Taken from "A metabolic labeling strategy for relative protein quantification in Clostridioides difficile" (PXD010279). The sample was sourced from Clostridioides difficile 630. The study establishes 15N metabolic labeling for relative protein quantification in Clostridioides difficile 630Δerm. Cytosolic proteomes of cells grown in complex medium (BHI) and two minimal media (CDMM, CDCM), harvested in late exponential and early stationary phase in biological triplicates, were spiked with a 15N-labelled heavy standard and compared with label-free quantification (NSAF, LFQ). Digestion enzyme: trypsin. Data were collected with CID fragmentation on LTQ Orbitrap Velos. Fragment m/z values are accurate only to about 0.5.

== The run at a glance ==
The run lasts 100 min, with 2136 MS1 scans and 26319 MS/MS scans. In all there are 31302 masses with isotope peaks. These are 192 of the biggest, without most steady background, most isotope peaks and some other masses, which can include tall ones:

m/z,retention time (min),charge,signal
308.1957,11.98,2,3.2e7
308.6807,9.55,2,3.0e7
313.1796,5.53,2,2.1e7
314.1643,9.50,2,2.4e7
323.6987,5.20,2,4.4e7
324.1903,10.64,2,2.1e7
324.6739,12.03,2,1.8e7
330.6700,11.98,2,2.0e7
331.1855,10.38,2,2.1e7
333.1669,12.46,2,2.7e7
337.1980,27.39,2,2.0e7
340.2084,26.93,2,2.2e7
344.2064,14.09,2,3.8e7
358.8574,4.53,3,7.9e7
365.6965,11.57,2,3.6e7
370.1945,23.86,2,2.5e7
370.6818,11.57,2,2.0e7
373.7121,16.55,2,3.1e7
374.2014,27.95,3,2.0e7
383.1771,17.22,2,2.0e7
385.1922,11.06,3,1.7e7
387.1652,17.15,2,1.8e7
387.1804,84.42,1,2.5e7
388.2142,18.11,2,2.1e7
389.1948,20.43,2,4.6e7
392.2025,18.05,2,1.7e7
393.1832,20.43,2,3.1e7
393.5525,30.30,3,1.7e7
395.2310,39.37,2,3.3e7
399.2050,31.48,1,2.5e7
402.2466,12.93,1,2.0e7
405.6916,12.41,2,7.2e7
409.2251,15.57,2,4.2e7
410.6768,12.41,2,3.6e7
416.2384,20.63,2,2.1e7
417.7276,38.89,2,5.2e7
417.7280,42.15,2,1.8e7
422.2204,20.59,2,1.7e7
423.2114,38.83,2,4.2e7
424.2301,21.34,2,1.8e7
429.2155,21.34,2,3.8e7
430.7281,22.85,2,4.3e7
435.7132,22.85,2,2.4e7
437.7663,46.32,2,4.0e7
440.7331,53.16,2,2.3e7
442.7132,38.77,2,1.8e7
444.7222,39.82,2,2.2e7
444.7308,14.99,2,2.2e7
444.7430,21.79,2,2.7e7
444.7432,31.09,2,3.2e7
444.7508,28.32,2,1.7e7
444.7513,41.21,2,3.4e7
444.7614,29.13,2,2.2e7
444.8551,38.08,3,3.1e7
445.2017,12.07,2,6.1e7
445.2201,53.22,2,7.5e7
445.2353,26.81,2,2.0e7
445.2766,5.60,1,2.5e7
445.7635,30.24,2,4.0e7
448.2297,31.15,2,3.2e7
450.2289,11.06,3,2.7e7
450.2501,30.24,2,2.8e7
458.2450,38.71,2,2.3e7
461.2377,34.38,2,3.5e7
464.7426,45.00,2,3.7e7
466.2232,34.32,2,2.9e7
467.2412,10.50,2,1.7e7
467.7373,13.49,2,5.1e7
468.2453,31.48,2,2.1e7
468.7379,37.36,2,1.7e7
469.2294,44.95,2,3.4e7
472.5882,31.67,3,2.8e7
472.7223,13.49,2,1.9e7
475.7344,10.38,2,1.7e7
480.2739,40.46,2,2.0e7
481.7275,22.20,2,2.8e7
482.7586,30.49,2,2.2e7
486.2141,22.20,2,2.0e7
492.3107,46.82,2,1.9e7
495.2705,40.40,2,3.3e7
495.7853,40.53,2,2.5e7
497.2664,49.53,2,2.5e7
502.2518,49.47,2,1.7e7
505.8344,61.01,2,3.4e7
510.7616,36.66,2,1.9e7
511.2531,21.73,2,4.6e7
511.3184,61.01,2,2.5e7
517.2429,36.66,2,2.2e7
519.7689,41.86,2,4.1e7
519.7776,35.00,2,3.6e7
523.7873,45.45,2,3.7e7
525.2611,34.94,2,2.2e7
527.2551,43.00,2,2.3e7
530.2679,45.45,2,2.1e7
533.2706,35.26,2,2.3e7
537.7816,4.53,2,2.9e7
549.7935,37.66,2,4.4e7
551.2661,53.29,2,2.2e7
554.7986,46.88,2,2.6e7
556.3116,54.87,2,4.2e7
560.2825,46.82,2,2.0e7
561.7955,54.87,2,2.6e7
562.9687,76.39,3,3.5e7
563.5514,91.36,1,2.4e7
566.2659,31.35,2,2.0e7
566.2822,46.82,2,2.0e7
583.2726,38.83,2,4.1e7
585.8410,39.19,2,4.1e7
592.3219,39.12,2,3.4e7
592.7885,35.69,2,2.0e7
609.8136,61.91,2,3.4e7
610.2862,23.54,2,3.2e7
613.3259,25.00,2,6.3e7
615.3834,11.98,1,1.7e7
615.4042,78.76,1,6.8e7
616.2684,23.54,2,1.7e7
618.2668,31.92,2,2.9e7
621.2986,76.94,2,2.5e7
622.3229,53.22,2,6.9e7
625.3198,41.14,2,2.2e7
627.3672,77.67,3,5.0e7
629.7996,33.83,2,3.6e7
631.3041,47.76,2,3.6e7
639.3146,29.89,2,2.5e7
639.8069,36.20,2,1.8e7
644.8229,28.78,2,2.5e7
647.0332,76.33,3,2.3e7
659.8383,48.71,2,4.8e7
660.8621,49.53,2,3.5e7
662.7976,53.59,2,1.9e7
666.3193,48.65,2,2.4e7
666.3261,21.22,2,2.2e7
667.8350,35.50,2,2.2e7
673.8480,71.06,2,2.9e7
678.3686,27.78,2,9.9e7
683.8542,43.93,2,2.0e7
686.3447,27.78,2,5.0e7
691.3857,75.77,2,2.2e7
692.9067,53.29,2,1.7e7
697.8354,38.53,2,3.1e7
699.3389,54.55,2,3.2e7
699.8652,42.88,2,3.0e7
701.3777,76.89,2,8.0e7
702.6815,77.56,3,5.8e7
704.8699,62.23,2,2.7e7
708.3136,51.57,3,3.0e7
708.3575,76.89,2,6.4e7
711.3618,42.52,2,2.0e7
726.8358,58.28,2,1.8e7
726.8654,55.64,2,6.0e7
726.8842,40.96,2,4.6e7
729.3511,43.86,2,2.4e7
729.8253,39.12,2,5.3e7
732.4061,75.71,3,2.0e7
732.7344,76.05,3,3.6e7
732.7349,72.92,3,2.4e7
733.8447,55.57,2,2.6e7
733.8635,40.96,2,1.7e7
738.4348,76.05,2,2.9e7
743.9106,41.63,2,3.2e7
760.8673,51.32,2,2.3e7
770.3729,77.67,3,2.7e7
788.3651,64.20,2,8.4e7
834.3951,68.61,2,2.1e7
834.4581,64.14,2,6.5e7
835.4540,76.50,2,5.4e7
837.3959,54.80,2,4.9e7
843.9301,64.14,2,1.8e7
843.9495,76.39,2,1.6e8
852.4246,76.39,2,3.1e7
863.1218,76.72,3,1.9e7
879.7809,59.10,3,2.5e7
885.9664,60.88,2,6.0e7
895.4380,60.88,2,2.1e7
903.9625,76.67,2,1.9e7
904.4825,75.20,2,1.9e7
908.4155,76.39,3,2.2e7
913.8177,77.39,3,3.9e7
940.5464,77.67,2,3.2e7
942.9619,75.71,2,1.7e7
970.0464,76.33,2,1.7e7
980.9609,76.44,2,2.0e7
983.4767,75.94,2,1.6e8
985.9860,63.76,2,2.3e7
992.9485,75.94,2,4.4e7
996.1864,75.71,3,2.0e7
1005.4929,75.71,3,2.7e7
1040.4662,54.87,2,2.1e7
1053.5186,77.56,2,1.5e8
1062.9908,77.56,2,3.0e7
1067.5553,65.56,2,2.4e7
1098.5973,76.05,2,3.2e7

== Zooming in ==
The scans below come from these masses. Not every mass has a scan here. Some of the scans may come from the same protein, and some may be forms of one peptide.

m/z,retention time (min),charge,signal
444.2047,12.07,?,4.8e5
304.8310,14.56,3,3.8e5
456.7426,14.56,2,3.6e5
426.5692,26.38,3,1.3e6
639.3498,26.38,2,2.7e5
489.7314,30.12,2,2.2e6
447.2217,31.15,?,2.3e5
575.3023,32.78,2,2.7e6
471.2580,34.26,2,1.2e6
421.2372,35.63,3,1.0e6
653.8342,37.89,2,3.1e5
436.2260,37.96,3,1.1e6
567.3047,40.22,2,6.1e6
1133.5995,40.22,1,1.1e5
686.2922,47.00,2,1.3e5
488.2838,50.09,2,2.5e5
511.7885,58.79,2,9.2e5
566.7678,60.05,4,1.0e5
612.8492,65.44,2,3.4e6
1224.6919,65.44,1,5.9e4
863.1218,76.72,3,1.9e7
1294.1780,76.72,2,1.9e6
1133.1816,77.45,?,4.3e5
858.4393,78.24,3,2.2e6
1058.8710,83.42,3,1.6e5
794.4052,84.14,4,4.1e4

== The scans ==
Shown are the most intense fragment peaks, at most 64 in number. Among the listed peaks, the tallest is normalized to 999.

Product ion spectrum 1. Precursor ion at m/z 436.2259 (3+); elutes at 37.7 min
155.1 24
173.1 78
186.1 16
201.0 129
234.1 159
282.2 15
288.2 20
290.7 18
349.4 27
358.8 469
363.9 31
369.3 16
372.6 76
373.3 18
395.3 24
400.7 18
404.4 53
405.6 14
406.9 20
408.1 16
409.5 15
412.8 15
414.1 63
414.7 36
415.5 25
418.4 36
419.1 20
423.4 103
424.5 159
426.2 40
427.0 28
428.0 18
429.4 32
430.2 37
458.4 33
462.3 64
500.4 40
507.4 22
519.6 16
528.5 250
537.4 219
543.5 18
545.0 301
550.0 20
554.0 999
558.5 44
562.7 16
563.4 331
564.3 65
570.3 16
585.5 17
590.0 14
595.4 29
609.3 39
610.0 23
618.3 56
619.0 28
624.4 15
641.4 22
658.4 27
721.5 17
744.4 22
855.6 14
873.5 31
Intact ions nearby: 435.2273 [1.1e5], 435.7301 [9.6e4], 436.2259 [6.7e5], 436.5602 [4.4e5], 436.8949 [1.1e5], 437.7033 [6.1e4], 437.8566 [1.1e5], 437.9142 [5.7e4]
What each peak is:
173.1,a2+
201.0,b2+
234.1,y2+
372.6,b7++
404.4,y7++
423.4,b8++
462.3,y4+
500.4,b5+
528.5,b10-H2O++
537.4,b10++
545.0,y10-H2O++
554.0,y10++
563.4,y5+
564.3,y5+ 13C
618.3,y11++
744.4,b7+
Possible identities:
* AEGKNPFTLDSK	99%
Source protein: Pyruvate:ferredoxin oxidoreductase (pfo, Q183B6)

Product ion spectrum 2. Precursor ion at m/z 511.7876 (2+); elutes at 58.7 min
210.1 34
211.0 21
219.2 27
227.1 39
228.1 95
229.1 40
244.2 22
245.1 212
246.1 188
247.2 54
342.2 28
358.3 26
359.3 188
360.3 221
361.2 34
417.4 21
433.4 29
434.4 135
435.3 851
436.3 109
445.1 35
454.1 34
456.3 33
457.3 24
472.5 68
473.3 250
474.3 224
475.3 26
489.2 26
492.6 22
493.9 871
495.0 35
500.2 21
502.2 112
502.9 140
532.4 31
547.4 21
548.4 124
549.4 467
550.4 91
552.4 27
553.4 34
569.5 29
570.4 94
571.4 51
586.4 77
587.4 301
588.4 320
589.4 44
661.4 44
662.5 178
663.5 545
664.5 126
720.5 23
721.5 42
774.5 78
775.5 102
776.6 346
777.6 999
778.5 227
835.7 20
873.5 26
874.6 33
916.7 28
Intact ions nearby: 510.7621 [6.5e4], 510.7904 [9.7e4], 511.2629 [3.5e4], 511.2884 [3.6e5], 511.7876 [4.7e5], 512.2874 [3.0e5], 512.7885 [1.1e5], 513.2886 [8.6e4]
What each peak is: none
Possible identities: none found

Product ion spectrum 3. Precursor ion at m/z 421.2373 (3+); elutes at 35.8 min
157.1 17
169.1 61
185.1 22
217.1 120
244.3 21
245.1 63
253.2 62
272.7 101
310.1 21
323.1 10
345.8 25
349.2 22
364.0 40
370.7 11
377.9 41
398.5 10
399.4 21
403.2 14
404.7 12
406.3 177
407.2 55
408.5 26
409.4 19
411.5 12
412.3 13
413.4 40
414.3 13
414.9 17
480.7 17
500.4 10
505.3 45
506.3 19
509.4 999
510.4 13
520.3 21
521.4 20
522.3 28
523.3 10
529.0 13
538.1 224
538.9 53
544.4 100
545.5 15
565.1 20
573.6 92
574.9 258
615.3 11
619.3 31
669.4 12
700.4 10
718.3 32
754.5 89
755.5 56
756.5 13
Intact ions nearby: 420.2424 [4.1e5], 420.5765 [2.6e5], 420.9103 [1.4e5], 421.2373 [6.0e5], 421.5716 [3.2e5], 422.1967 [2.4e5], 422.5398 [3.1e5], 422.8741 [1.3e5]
What each peak is:
217.1,a2+
245.1,b2+
272.7,y5++
310.1,b6++
509.4,y10++
522.3,b5+
523.3,b5+ 13C
544.4,y5+
545.5,y5+ 13C
574.9,y11++
619.3,b6+
718.3,b7+
Possible identities:
* IMGYGPVPATKK	99%
Source protein: Acetyl-CoA acetyltransferase (thlA, Q18AR0)

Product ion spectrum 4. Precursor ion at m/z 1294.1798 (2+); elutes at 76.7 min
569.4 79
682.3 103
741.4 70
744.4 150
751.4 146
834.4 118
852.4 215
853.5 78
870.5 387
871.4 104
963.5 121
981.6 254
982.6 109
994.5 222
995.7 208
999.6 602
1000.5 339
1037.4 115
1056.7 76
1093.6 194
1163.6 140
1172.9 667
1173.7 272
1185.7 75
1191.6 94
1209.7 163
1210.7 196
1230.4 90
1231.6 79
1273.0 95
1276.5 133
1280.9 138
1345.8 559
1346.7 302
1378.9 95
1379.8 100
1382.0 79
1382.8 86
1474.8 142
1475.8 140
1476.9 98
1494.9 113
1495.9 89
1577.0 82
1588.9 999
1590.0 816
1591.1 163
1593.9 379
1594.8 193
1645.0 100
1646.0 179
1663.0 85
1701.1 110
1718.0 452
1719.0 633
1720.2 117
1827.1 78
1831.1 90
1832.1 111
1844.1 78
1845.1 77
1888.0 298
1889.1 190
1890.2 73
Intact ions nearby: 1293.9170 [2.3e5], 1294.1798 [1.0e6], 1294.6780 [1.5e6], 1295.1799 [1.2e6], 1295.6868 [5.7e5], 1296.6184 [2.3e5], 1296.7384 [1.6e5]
What each peak is:
682.3,b6-H2O+
744.4,y8+
852.4,b8-H2O+
870.5,b8+
871.4,b8+ 13C
981.6,b9-H2O+
994.5,y10+
999.6,b9+
1000.5,b9+ 13C
1093.6,y11+
1172.9,b23++
1191.6,b11-H2O+
1209.7,b11+
1378.9,y14+
1379.8,y14+ 13C
1474.8,y15-NH3+
1475.8,y15-NH3+ 13C
1494.9,b14+
1495.9,b14+ 13C
1588.9,y16+
1590.0,y16+ 13C
1593.9,b15+
1594.8,b15+ 13C
1663.0,b16-H2O+
1718.0,y17+
1827.1,b17-NH3+
1831.1,y18+
1832.1,y18+ 13C
1844.1,b17+
1845.1,b17+ 13C
1888.0,y19+
1889.1,y19+ 13C
Possible identities:
* EKAEELGIEPLATIVSYGTAGVDPK	99%
Source protein: Acetyl-CoA acetyltransferase (thlA, Q18AR0)

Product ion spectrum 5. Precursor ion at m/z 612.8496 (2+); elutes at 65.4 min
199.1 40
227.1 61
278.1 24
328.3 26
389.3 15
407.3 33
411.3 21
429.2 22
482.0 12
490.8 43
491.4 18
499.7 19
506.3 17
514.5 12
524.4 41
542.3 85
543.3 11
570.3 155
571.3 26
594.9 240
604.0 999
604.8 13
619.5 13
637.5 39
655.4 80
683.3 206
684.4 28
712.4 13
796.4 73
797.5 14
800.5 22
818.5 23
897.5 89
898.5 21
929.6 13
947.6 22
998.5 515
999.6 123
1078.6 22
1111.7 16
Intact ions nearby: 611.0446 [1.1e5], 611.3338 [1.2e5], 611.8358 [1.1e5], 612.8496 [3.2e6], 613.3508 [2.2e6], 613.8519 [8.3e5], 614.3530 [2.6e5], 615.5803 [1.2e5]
What each peak is:
199.1,a2+
227.1,b2+
278.1,y2+
328.3,b3+
407.3,y3+
411.3,b4-H2O+
429.2,b4+
490.8,y8-H2O++
524.4,b5-H2O+
542.3,b5+
543.3,b5+ 13C
570.3,y4+
571.3,y4+ 13C
604.0,precursor-H2O++
637.5,b6-H2O+
655.4,b6+
683.3,y5+
684.4,y5+ 13C
796.4,y6+
797.5,y6+ 13C
800.5,b7-H2O+
818.5,b7+
897.5,y7+
898.5,y7+ 13C
929.6,b8-H2O+
947.6,b8+
998.5,y8+
999.6,y8+ 13C
1078.6,b9+
Possible identities:
* ILTTLLYEMK	99%
Source protein: Acetyl-CoA acetyltransferase (thlA, Q18AR0)

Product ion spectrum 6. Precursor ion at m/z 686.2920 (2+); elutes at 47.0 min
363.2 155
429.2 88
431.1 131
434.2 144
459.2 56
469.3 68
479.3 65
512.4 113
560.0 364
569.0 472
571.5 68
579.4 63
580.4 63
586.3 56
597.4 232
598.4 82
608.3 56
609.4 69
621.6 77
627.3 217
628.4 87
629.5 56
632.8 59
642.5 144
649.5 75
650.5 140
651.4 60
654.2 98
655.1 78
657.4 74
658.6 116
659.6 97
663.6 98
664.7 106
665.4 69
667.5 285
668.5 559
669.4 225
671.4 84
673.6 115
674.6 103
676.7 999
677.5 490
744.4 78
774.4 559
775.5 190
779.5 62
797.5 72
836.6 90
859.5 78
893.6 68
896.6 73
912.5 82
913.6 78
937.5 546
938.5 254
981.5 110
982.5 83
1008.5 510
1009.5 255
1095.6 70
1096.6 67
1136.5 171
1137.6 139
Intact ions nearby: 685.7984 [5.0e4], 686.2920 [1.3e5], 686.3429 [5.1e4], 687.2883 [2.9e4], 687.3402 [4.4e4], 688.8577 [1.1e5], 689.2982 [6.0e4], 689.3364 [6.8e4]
What each peak is:
363.2,b3+
434.2,b4+
469.3,y7++
512.4,y4+
560.0,y9-H2O++
569.0,y9++
579.4,b5-H2O+
597.4,b5+
598.4,b5+ 13C
609.4,y5-H2O+
627.3,y5+
628.4,y5+ 13C
676.7,precursor-H2O++
744.4,b6+
774.4,y6+
775.5,y6+ 13C
859.5,b7+
937.5,y7+
938.5,y7+ 13C
1008.5,y8+
1009.5,y8+ 13C
1136.5,y9+
Possible identities:
* YAQAYFDYDSK selected as M+1	90%
Source protein: Pyruvate:ferredoxin oxidoreductase (pfo, Q183B6)

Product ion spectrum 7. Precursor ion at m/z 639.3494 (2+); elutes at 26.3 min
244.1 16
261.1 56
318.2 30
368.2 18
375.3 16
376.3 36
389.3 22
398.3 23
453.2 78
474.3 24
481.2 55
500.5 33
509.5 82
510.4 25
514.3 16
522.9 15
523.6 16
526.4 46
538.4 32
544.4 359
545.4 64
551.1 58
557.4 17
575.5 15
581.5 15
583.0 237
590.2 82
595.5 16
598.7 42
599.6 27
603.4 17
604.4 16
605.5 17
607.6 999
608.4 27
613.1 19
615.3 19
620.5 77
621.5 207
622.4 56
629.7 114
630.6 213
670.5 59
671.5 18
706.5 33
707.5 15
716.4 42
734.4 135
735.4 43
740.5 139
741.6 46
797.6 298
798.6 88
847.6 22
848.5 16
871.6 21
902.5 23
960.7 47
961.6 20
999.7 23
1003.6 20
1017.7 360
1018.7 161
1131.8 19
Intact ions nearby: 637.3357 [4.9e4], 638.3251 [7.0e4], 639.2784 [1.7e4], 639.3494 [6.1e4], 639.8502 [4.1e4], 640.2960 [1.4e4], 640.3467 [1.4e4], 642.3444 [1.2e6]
Relative to scan 3, the neutral mass is about 15.99 Da heavier. The peaks in common include that scan's y5+ and y10++. Moved by the same mass, divided by the ion's charge: scan 3's b2+ to 261.1, b5+ to 538.4, b7+ to 734.4, y11++ to 583.0.
What each peak is:
261.1,b2+
318.2,b3+
376.3,y3+
453.2,a4+
481.2,b4+
509.5,y10++
526.4,y5-H2O+
538.4,b5+
544.4,y5+
545.4,y5+ 13C
583.0,y11++
630.6,precursor-H2O++
706.5,a7+
716.4,b7-H2O+
734.4,b7+
735.4,b7+ 13C
740.5,y7+
741.6,y7+ 13C
797.6,y8+
798.6,y8+ 13C
902.5,b9+
960.7,y9+
961.6,y9+ 13C
999.7,y10-H2O+
1003.6,b10+
1017.7,y10+
1018.7,y10+ 13C
Possible identities:
* IM(+15.99)GYGPVPATKK	99%
Source protein: Acetyl-CoA acetyltransferase (thlA, Q18AR0)

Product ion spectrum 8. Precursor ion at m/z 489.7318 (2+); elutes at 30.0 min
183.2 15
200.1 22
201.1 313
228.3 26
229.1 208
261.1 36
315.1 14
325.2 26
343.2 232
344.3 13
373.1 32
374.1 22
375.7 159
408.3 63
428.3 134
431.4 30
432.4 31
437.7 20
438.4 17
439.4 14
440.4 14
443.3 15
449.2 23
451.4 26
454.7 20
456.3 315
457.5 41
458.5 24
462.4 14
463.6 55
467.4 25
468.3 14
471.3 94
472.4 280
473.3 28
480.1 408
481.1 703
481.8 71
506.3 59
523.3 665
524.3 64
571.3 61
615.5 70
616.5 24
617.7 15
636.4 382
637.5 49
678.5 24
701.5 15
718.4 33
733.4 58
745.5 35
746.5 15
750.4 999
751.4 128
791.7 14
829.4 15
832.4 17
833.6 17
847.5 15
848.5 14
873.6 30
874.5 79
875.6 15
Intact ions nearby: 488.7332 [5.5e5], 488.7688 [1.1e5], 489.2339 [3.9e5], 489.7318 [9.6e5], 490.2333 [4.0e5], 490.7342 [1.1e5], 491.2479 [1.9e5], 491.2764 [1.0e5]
What each peak is:
201.1,a2+
229.1,b2+
261.1,y2+
325.2,b3-H2O+
343.2,b3+
375.7,y6++
408.3,y3+
428.3,a4+
432.4,y7++
456.3,b4+
481.1,precursor-H2O++
506.3,y4-NH3+
523.3,y4+
524.3,y4+ 13C
571.3,b5+
636.4,y5+
637.5,y5+ 13C
718.4,b6+
733.4,y6-NH3+
750.4,y6+
751.4,y6+ 13C
832.4,b7+
Possible identities:
* DLNIDM(+15.99)NK	99%
Source protein: Acetyl-CoA acetyltransferase (thlA, Q18AR0)

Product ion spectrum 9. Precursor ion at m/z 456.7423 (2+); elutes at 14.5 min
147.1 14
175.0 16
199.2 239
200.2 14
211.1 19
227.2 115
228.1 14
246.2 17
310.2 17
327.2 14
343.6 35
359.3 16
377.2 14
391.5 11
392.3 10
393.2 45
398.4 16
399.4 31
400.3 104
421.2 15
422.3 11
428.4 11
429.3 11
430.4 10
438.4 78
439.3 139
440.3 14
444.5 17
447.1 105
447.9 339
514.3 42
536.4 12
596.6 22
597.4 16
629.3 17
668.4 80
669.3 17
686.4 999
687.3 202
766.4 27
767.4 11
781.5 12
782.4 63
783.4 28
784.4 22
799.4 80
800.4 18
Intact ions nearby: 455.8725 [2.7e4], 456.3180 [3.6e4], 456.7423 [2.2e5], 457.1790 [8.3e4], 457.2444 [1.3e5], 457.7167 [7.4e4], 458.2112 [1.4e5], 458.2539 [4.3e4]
What each peak is:
199.2,a2+
227.2,b2+
343.6,y6++
399.4,b4+
400.3,y7++
447.9,precursor-H2O++
514.3,y4+
668.4,y6-H2O+
686.4,y6+
687.3,y6+ 13C
766.4,b7+
767.4,b7+ 13C
782.4,y7-NH3+
783.4,y7-NH3+ 13C
799.4,y7+
800.4,y7+ 13C
Possible identities:
* IIGDHTEK	99%
Source protein: Pyruvate:ferredoxin oxidoreductase (pfo, Q183B6)

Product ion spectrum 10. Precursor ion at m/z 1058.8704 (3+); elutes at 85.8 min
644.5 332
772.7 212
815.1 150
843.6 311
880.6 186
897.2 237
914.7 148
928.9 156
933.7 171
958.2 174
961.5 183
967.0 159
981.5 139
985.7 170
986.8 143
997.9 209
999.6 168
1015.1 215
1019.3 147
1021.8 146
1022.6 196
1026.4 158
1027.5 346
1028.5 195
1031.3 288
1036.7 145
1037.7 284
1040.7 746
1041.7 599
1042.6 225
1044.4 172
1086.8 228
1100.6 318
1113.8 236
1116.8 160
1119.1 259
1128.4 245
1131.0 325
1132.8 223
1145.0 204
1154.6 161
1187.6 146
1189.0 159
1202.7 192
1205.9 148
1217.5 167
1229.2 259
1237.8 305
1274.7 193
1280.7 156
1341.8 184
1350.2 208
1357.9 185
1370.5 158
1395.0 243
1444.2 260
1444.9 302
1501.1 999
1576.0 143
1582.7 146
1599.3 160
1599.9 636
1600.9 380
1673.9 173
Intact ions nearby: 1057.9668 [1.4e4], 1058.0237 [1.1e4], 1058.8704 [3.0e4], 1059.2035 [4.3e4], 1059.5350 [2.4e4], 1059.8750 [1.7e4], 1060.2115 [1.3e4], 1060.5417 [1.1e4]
What each peak is:
644.5,y6+
772.7,y7+
843.6,y8+
914.7,y9+
1131.0,y21++
1132.8,y11+
1187.6,y22++
1237.8,y23++
1357.9,y13-H2O+
1395.0,b27++
1444.2,b28++
1501.1,b29++
1576.0,y15+
1599.9,b15+
1600.9,b15+ 13C
Possible identities:
* ALEAANMTIEDIDLVEANEAFAAQSVAVIR	90%
Source protein: Acetyl-CoA acetyltransferase (thlA, Q18AR0)

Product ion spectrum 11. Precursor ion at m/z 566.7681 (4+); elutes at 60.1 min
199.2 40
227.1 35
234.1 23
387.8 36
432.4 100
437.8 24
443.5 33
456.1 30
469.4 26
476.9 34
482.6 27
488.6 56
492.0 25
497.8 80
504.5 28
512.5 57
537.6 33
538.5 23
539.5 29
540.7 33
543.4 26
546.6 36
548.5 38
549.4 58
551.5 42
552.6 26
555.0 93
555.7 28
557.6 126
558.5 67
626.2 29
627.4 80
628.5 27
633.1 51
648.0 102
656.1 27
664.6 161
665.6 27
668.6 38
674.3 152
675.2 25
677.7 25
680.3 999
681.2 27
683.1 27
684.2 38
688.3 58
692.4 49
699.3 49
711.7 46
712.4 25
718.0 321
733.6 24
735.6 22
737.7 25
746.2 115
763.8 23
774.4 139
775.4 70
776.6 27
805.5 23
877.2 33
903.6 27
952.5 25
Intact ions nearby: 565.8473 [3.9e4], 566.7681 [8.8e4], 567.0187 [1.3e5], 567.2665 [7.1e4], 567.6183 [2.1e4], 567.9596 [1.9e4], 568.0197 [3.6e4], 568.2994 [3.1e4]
What each peak is:
234.1,y2+
497.8,b13+++
627.4,y5+
628.5,y5+ 13C
664.6,b12++
680.3,y17+++
718.0,y18+++
746.2,b13++
774.4,y6+
775.4,y6+ 13C
Possible identities:
* IIGDHTEKYAQAYFDYDSK	99%
Source protein: Pyruvate:ferredoxin oxidoreductase (pfo, Q183B6)

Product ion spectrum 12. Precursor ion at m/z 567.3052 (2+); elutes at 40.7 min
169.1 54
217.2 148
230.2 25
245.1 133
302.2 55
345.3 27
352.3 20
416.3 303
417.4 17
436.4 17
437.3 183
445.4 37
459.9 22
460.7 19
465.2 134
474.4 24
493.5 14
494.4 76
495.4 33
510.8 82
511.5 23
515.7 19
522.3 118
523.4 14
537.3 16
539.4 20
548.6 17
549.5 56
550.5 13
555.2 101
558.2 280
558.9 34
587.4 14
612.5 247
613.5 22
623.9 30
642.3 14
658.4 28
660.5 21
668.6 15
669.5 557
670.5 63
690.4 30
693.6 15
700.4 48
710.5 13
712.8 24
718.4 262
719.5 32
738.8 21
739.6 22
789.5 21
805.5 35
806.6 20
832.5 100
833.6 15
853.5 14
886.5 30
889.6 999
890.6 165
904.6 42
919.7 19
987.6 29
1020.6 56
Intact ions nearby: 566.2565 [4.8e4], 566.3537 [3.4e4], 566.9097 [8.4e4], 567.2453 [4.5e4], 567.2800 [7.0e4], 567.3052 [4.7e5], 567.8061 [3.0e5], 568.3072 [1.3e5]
Relative to scan 3, this peptide measures about 128.09 Da lighter. Shared peaks include scan 3's b2+, b5+ and b7+. Moved by the same mass, divided by the ion's charge: that scan's y5+ to 416.3 (y4+ here), y10++ to 445.4 (y9++ here), y11++ to 510.8 (y10++ here).
What each peak is:
217.2,a2+
230.2,y2-H2O+
245.1,b2+
416.3,y4+
417.4,y4+ 13C
437.3,a4+
445.4,y9++
465.2,b4+
494.4,a5+
510.8,y10++
522.3,b5+
523.4,b5+ 13C
558.2,precursor-H2O++
612.5,y6+
613.5,y6+ 13C
669.5,y7+
670.5,y7+ 13C
700.4,b7-H2O+
718.4,b7+
719.5,b7+ 13C
832.5,y8+
833.6,y8+ 13C
886.5,b9+
889.6,y9+
890.6,y9+ 13C
987.6,b10+
1020.6,y10+
Possible identities:
* IMGYGPVPATK	99%
Source protein: Acetyl-CoA acetyltransferase (thlA, Q18AR0)

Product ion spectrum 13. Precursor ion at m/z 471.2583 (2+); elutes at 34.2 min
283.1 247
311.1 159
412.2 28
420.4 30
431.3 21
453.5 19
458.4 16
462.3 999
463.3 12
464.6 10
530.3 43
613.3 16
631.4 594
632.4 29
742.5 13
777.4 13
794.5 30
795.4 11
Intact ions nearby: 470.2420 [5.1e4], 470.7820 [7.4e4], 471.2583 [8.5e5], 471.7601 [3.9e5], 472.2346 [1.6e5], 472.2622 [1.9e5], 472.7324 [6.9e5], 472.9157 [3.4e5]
What each peak is:
283.1,a2+
311.1,b2+
412.2,b3+
431.3,y4+
462.3,precursor-H2O++
530.3,y5+
631.4,y6+
632.4,y6+ 13C
794.5,y7+
Possible identities:
* FYTVNAVK	99%
Source protein: Pyruvate:ferredoxin oxidoreductase (pfo, Q183B6)

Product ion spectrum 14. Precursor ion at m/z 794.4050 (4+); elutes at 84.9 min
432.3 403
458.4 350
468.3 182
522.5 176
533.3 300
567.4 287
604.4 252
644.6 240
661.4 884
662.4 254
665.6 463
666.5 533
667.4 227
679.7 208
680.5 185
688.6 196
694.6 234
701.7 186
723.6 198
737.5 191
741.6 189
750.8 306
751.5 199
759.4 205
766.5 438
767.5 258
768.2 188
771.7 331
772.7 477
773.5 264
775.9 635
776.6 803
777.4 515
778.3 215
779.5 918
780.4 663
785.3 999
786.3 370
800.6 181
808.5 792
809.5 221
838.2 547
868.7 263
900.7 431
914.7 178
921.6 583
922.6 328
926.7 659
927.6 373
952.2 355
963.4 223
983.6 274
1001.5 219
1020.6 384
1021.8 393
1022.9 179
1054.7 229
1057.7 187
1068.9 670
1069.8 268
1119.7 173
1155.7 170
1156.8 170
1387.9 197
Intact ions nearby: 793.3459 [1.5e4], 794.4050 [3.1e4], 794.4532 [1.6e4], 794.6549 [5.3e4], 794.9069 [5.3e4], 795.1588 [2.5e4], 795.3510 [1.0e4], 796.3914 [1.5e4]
The same neutral mass as scan 10, at another charge. Recurring here: that scan's y6+, y7+ and y9+.
What each peak is:
458.4,y4+
644.6,y6+
688.6,y13++
772.7,y7+
773.5,y7+ 13C
800.6,b15++
838.2,y16++
900.7,b17++
914.7,y9+
952.2,y18++
1021.8,b19++
Possible identities:
* ALEAANMTIEDIDLVEANEAFAAQSVAVIR	90%
Source protein: Acetyl-CoA acetyltransferase (thlA, Q18AR0)

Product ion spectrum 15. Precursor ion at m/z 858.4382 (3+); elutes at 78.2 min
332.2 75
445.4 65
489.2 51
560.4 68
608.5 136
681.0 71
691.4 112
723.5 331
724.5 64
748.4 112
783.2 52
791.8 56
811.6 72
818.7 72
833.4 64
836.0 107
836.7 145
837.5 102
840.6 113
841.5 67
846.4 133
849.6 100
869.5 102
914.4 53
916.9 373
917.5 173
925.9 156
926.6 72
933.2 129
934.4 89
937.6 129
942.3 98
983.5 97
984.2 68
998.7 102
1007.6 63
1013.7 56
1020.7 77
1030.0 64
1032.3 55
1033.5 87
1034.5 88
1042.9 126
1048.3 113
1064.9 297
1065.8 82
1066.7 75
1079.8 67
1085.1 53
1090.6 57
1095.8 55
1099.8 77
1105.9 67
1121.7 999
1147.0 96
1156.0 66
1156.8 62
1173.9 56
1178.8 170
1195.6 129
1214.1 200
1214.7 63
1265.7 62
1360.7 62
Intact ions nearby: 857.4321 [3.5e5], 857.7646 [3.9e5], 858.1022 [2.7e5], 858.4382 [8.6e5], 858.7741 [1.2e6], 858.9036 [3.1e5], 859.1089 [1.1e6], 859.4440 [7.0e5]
What each peak is:
332.2,y3+
445.4,y4+
489.2,b4+
560.4,b5+
608.5,y5+
681.0,b13-H2O++
691.4,b6+
723.5,y6+
724.5,y6+ 13C
748.4,b7+
836.7,y7+
869.5,b16++
916.9,b17-H2O++
925.9,b17++
933.2,y17-H2O++
937.6,y8+
942.3,y17++
983.5,b18++
998.7,y18-H2O++
1042.9,y19++
1064.9,b19++
1090.6,y20-H2O++
1099.8,y20++
1121.7,b20++
1178.8,b21++
1195.6,y10+
1214.1,b22++
1265.7,b12+
1360.7,b13-H2O+
Possible identities:
* YVLIAMGSVTETIEETIDYLNAK	99%
Source protein: Pyruvate:ferredoxin oxidoreductase (pfo, Q183B6)

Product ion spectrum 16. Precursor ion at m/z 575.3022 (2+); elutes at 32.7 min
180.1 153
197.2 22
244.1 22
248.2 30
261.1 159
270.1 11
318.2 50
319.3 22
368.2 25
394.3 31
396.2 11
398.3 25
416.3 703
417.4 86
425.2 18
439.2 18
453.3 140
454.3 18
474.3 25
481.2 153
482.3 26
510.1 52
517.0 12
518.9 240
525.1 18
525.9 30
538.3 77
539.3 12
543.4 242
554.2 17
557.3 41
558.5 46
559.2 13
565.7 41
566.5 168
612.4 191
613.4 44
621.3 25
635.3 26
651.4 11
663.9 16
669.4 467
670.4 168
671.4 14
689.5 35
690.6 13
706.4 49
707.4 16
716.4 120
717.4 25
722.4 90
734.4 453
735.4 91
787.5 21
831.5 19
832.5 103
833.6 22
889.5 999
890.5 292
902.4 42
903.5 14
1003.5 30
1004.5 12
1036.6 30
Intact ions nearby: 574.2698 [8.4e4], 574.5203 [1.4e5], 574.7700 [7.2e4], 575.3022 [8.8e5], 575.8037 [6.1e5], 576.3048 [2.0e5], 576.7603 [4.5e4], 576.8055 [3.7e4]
Relative to scan 12, the neutral mass is about 15.99 Da heavier. Shared peaks include scan 12's y4+, y6+, y7+, y8+ and y9+. Shifted by that mass: scan 12's b2+ to 261.1, b4+ to 481.2, b5+ to 538.3, b7+ to 734.4, b9+ to 902.4.
What each peak is:
244.1,b2-NH3+
248.2,y2+
261.1,b2+
318.2,b3+
319.3,y3+
398.3,y4-H2O+
416.3,y4+
417.4,y4+ 13C
453.3,a4+
481.2,b4+
482.3,b4+ 13C
518.9,y10++
538.3,b5+
539.3,b5+ 13C
566.5,precursor-H2O++
612.4,y6+
613.4,y6+ 13C
635.3,b6+
669.4,y7+
670.4,y7+ 13C
706.4,a7+
716.4,b7-H2O+
717.4,b7-H2O+ 13C
734.4,b7+
735.4,b7+ 13C
832.5,y8+
833.6,y8+ 13C
889.5,y9+
890.5,y9+ 13C
902.4,b9+
903.5,b9+ 13C
1003.5,b10+
1004.5,b10+ 13C
1036.6,y10+
Possible identities:
* IM(+15.99)GYGPVPATK	99%
Source protein: Acetyl-CoA acetyltransferase (thlA, Q18AR0)

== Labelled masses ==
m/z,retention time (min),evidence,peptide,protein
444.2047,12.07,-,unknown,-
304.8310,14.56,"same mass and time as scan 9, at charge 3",IIGDHTEK,pfo
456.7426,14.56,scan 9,IIGDHTEK,pfo
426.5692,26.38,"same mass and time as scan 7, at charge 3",IM(+15.99)GYGPVPATKK,thlA
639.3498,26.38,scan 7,IM(+15.99)GYGPVPATKK,thlA
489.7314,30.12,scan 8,DLNIDM(+15.99)NK,thlA
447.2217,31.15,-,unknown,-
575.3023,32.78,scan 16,IM(+15.99)GYGPVPATK,thlA
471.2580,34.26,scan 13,FYTVNAVK,pfo
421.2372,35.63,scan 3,IMGYGPVPATKK,thlA
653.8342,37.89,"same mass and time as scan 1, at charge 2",AEGKNPFTLDSK,pfo
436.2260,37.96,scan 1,AEGKNPFTLDSK,pfo
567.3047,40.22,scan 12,IMGYGPVPATK,thlA
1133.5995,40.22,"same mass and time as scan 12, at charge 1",IMGYGPVPATK,thlA
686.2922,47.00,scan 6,YAQAYFDYDSK selected as M+1,pfo
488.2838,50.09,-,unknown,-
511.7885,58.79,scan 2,unknown,-
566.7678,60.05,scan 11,IIGDHTEKYAQAYFDYDSK,pfo
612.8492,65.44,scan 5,ILTTLLYEMK,thlA
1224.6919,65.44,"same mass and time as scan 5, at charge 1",ILTTLLYEMK,thlA
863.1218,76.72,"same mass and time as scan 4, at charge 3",EKAEELGIEPLATIVSYGTAGVDPK,thlA
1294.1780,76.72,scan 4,EKAEELGIEPLATIVSYGTAGVDPK,thlA
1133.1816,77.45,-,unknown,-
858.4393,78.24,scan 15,YVLIAMGSVTETIEETIDYLNAK,pfo
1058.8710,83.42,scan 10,ALEAANMTIEDIDLVEANEAFAAQSVAVIR,thlA
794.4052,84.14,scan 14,ALEAANMTIEDIDLVEANEAFAAQSVAVIR,thlA

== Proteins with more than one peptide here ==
- Scans 1, 6, 9, 11, 13 and 15: 6 peptides of Pyruvate:ferredoxin oxidoreductase (pfo, Q183B6). These scans cover residues 271-293, 439-457, 539-546 and 1118-1129 of its 1179 residues.
- Scans 3, 4, 5, 7, 8, 10, 12, 14 and 16: 6 peptides of Acetyl-CoA acetyltransferase (thlA, Q18AR0). These scans cover residues 262-336 and 357-366 of its 391 residues.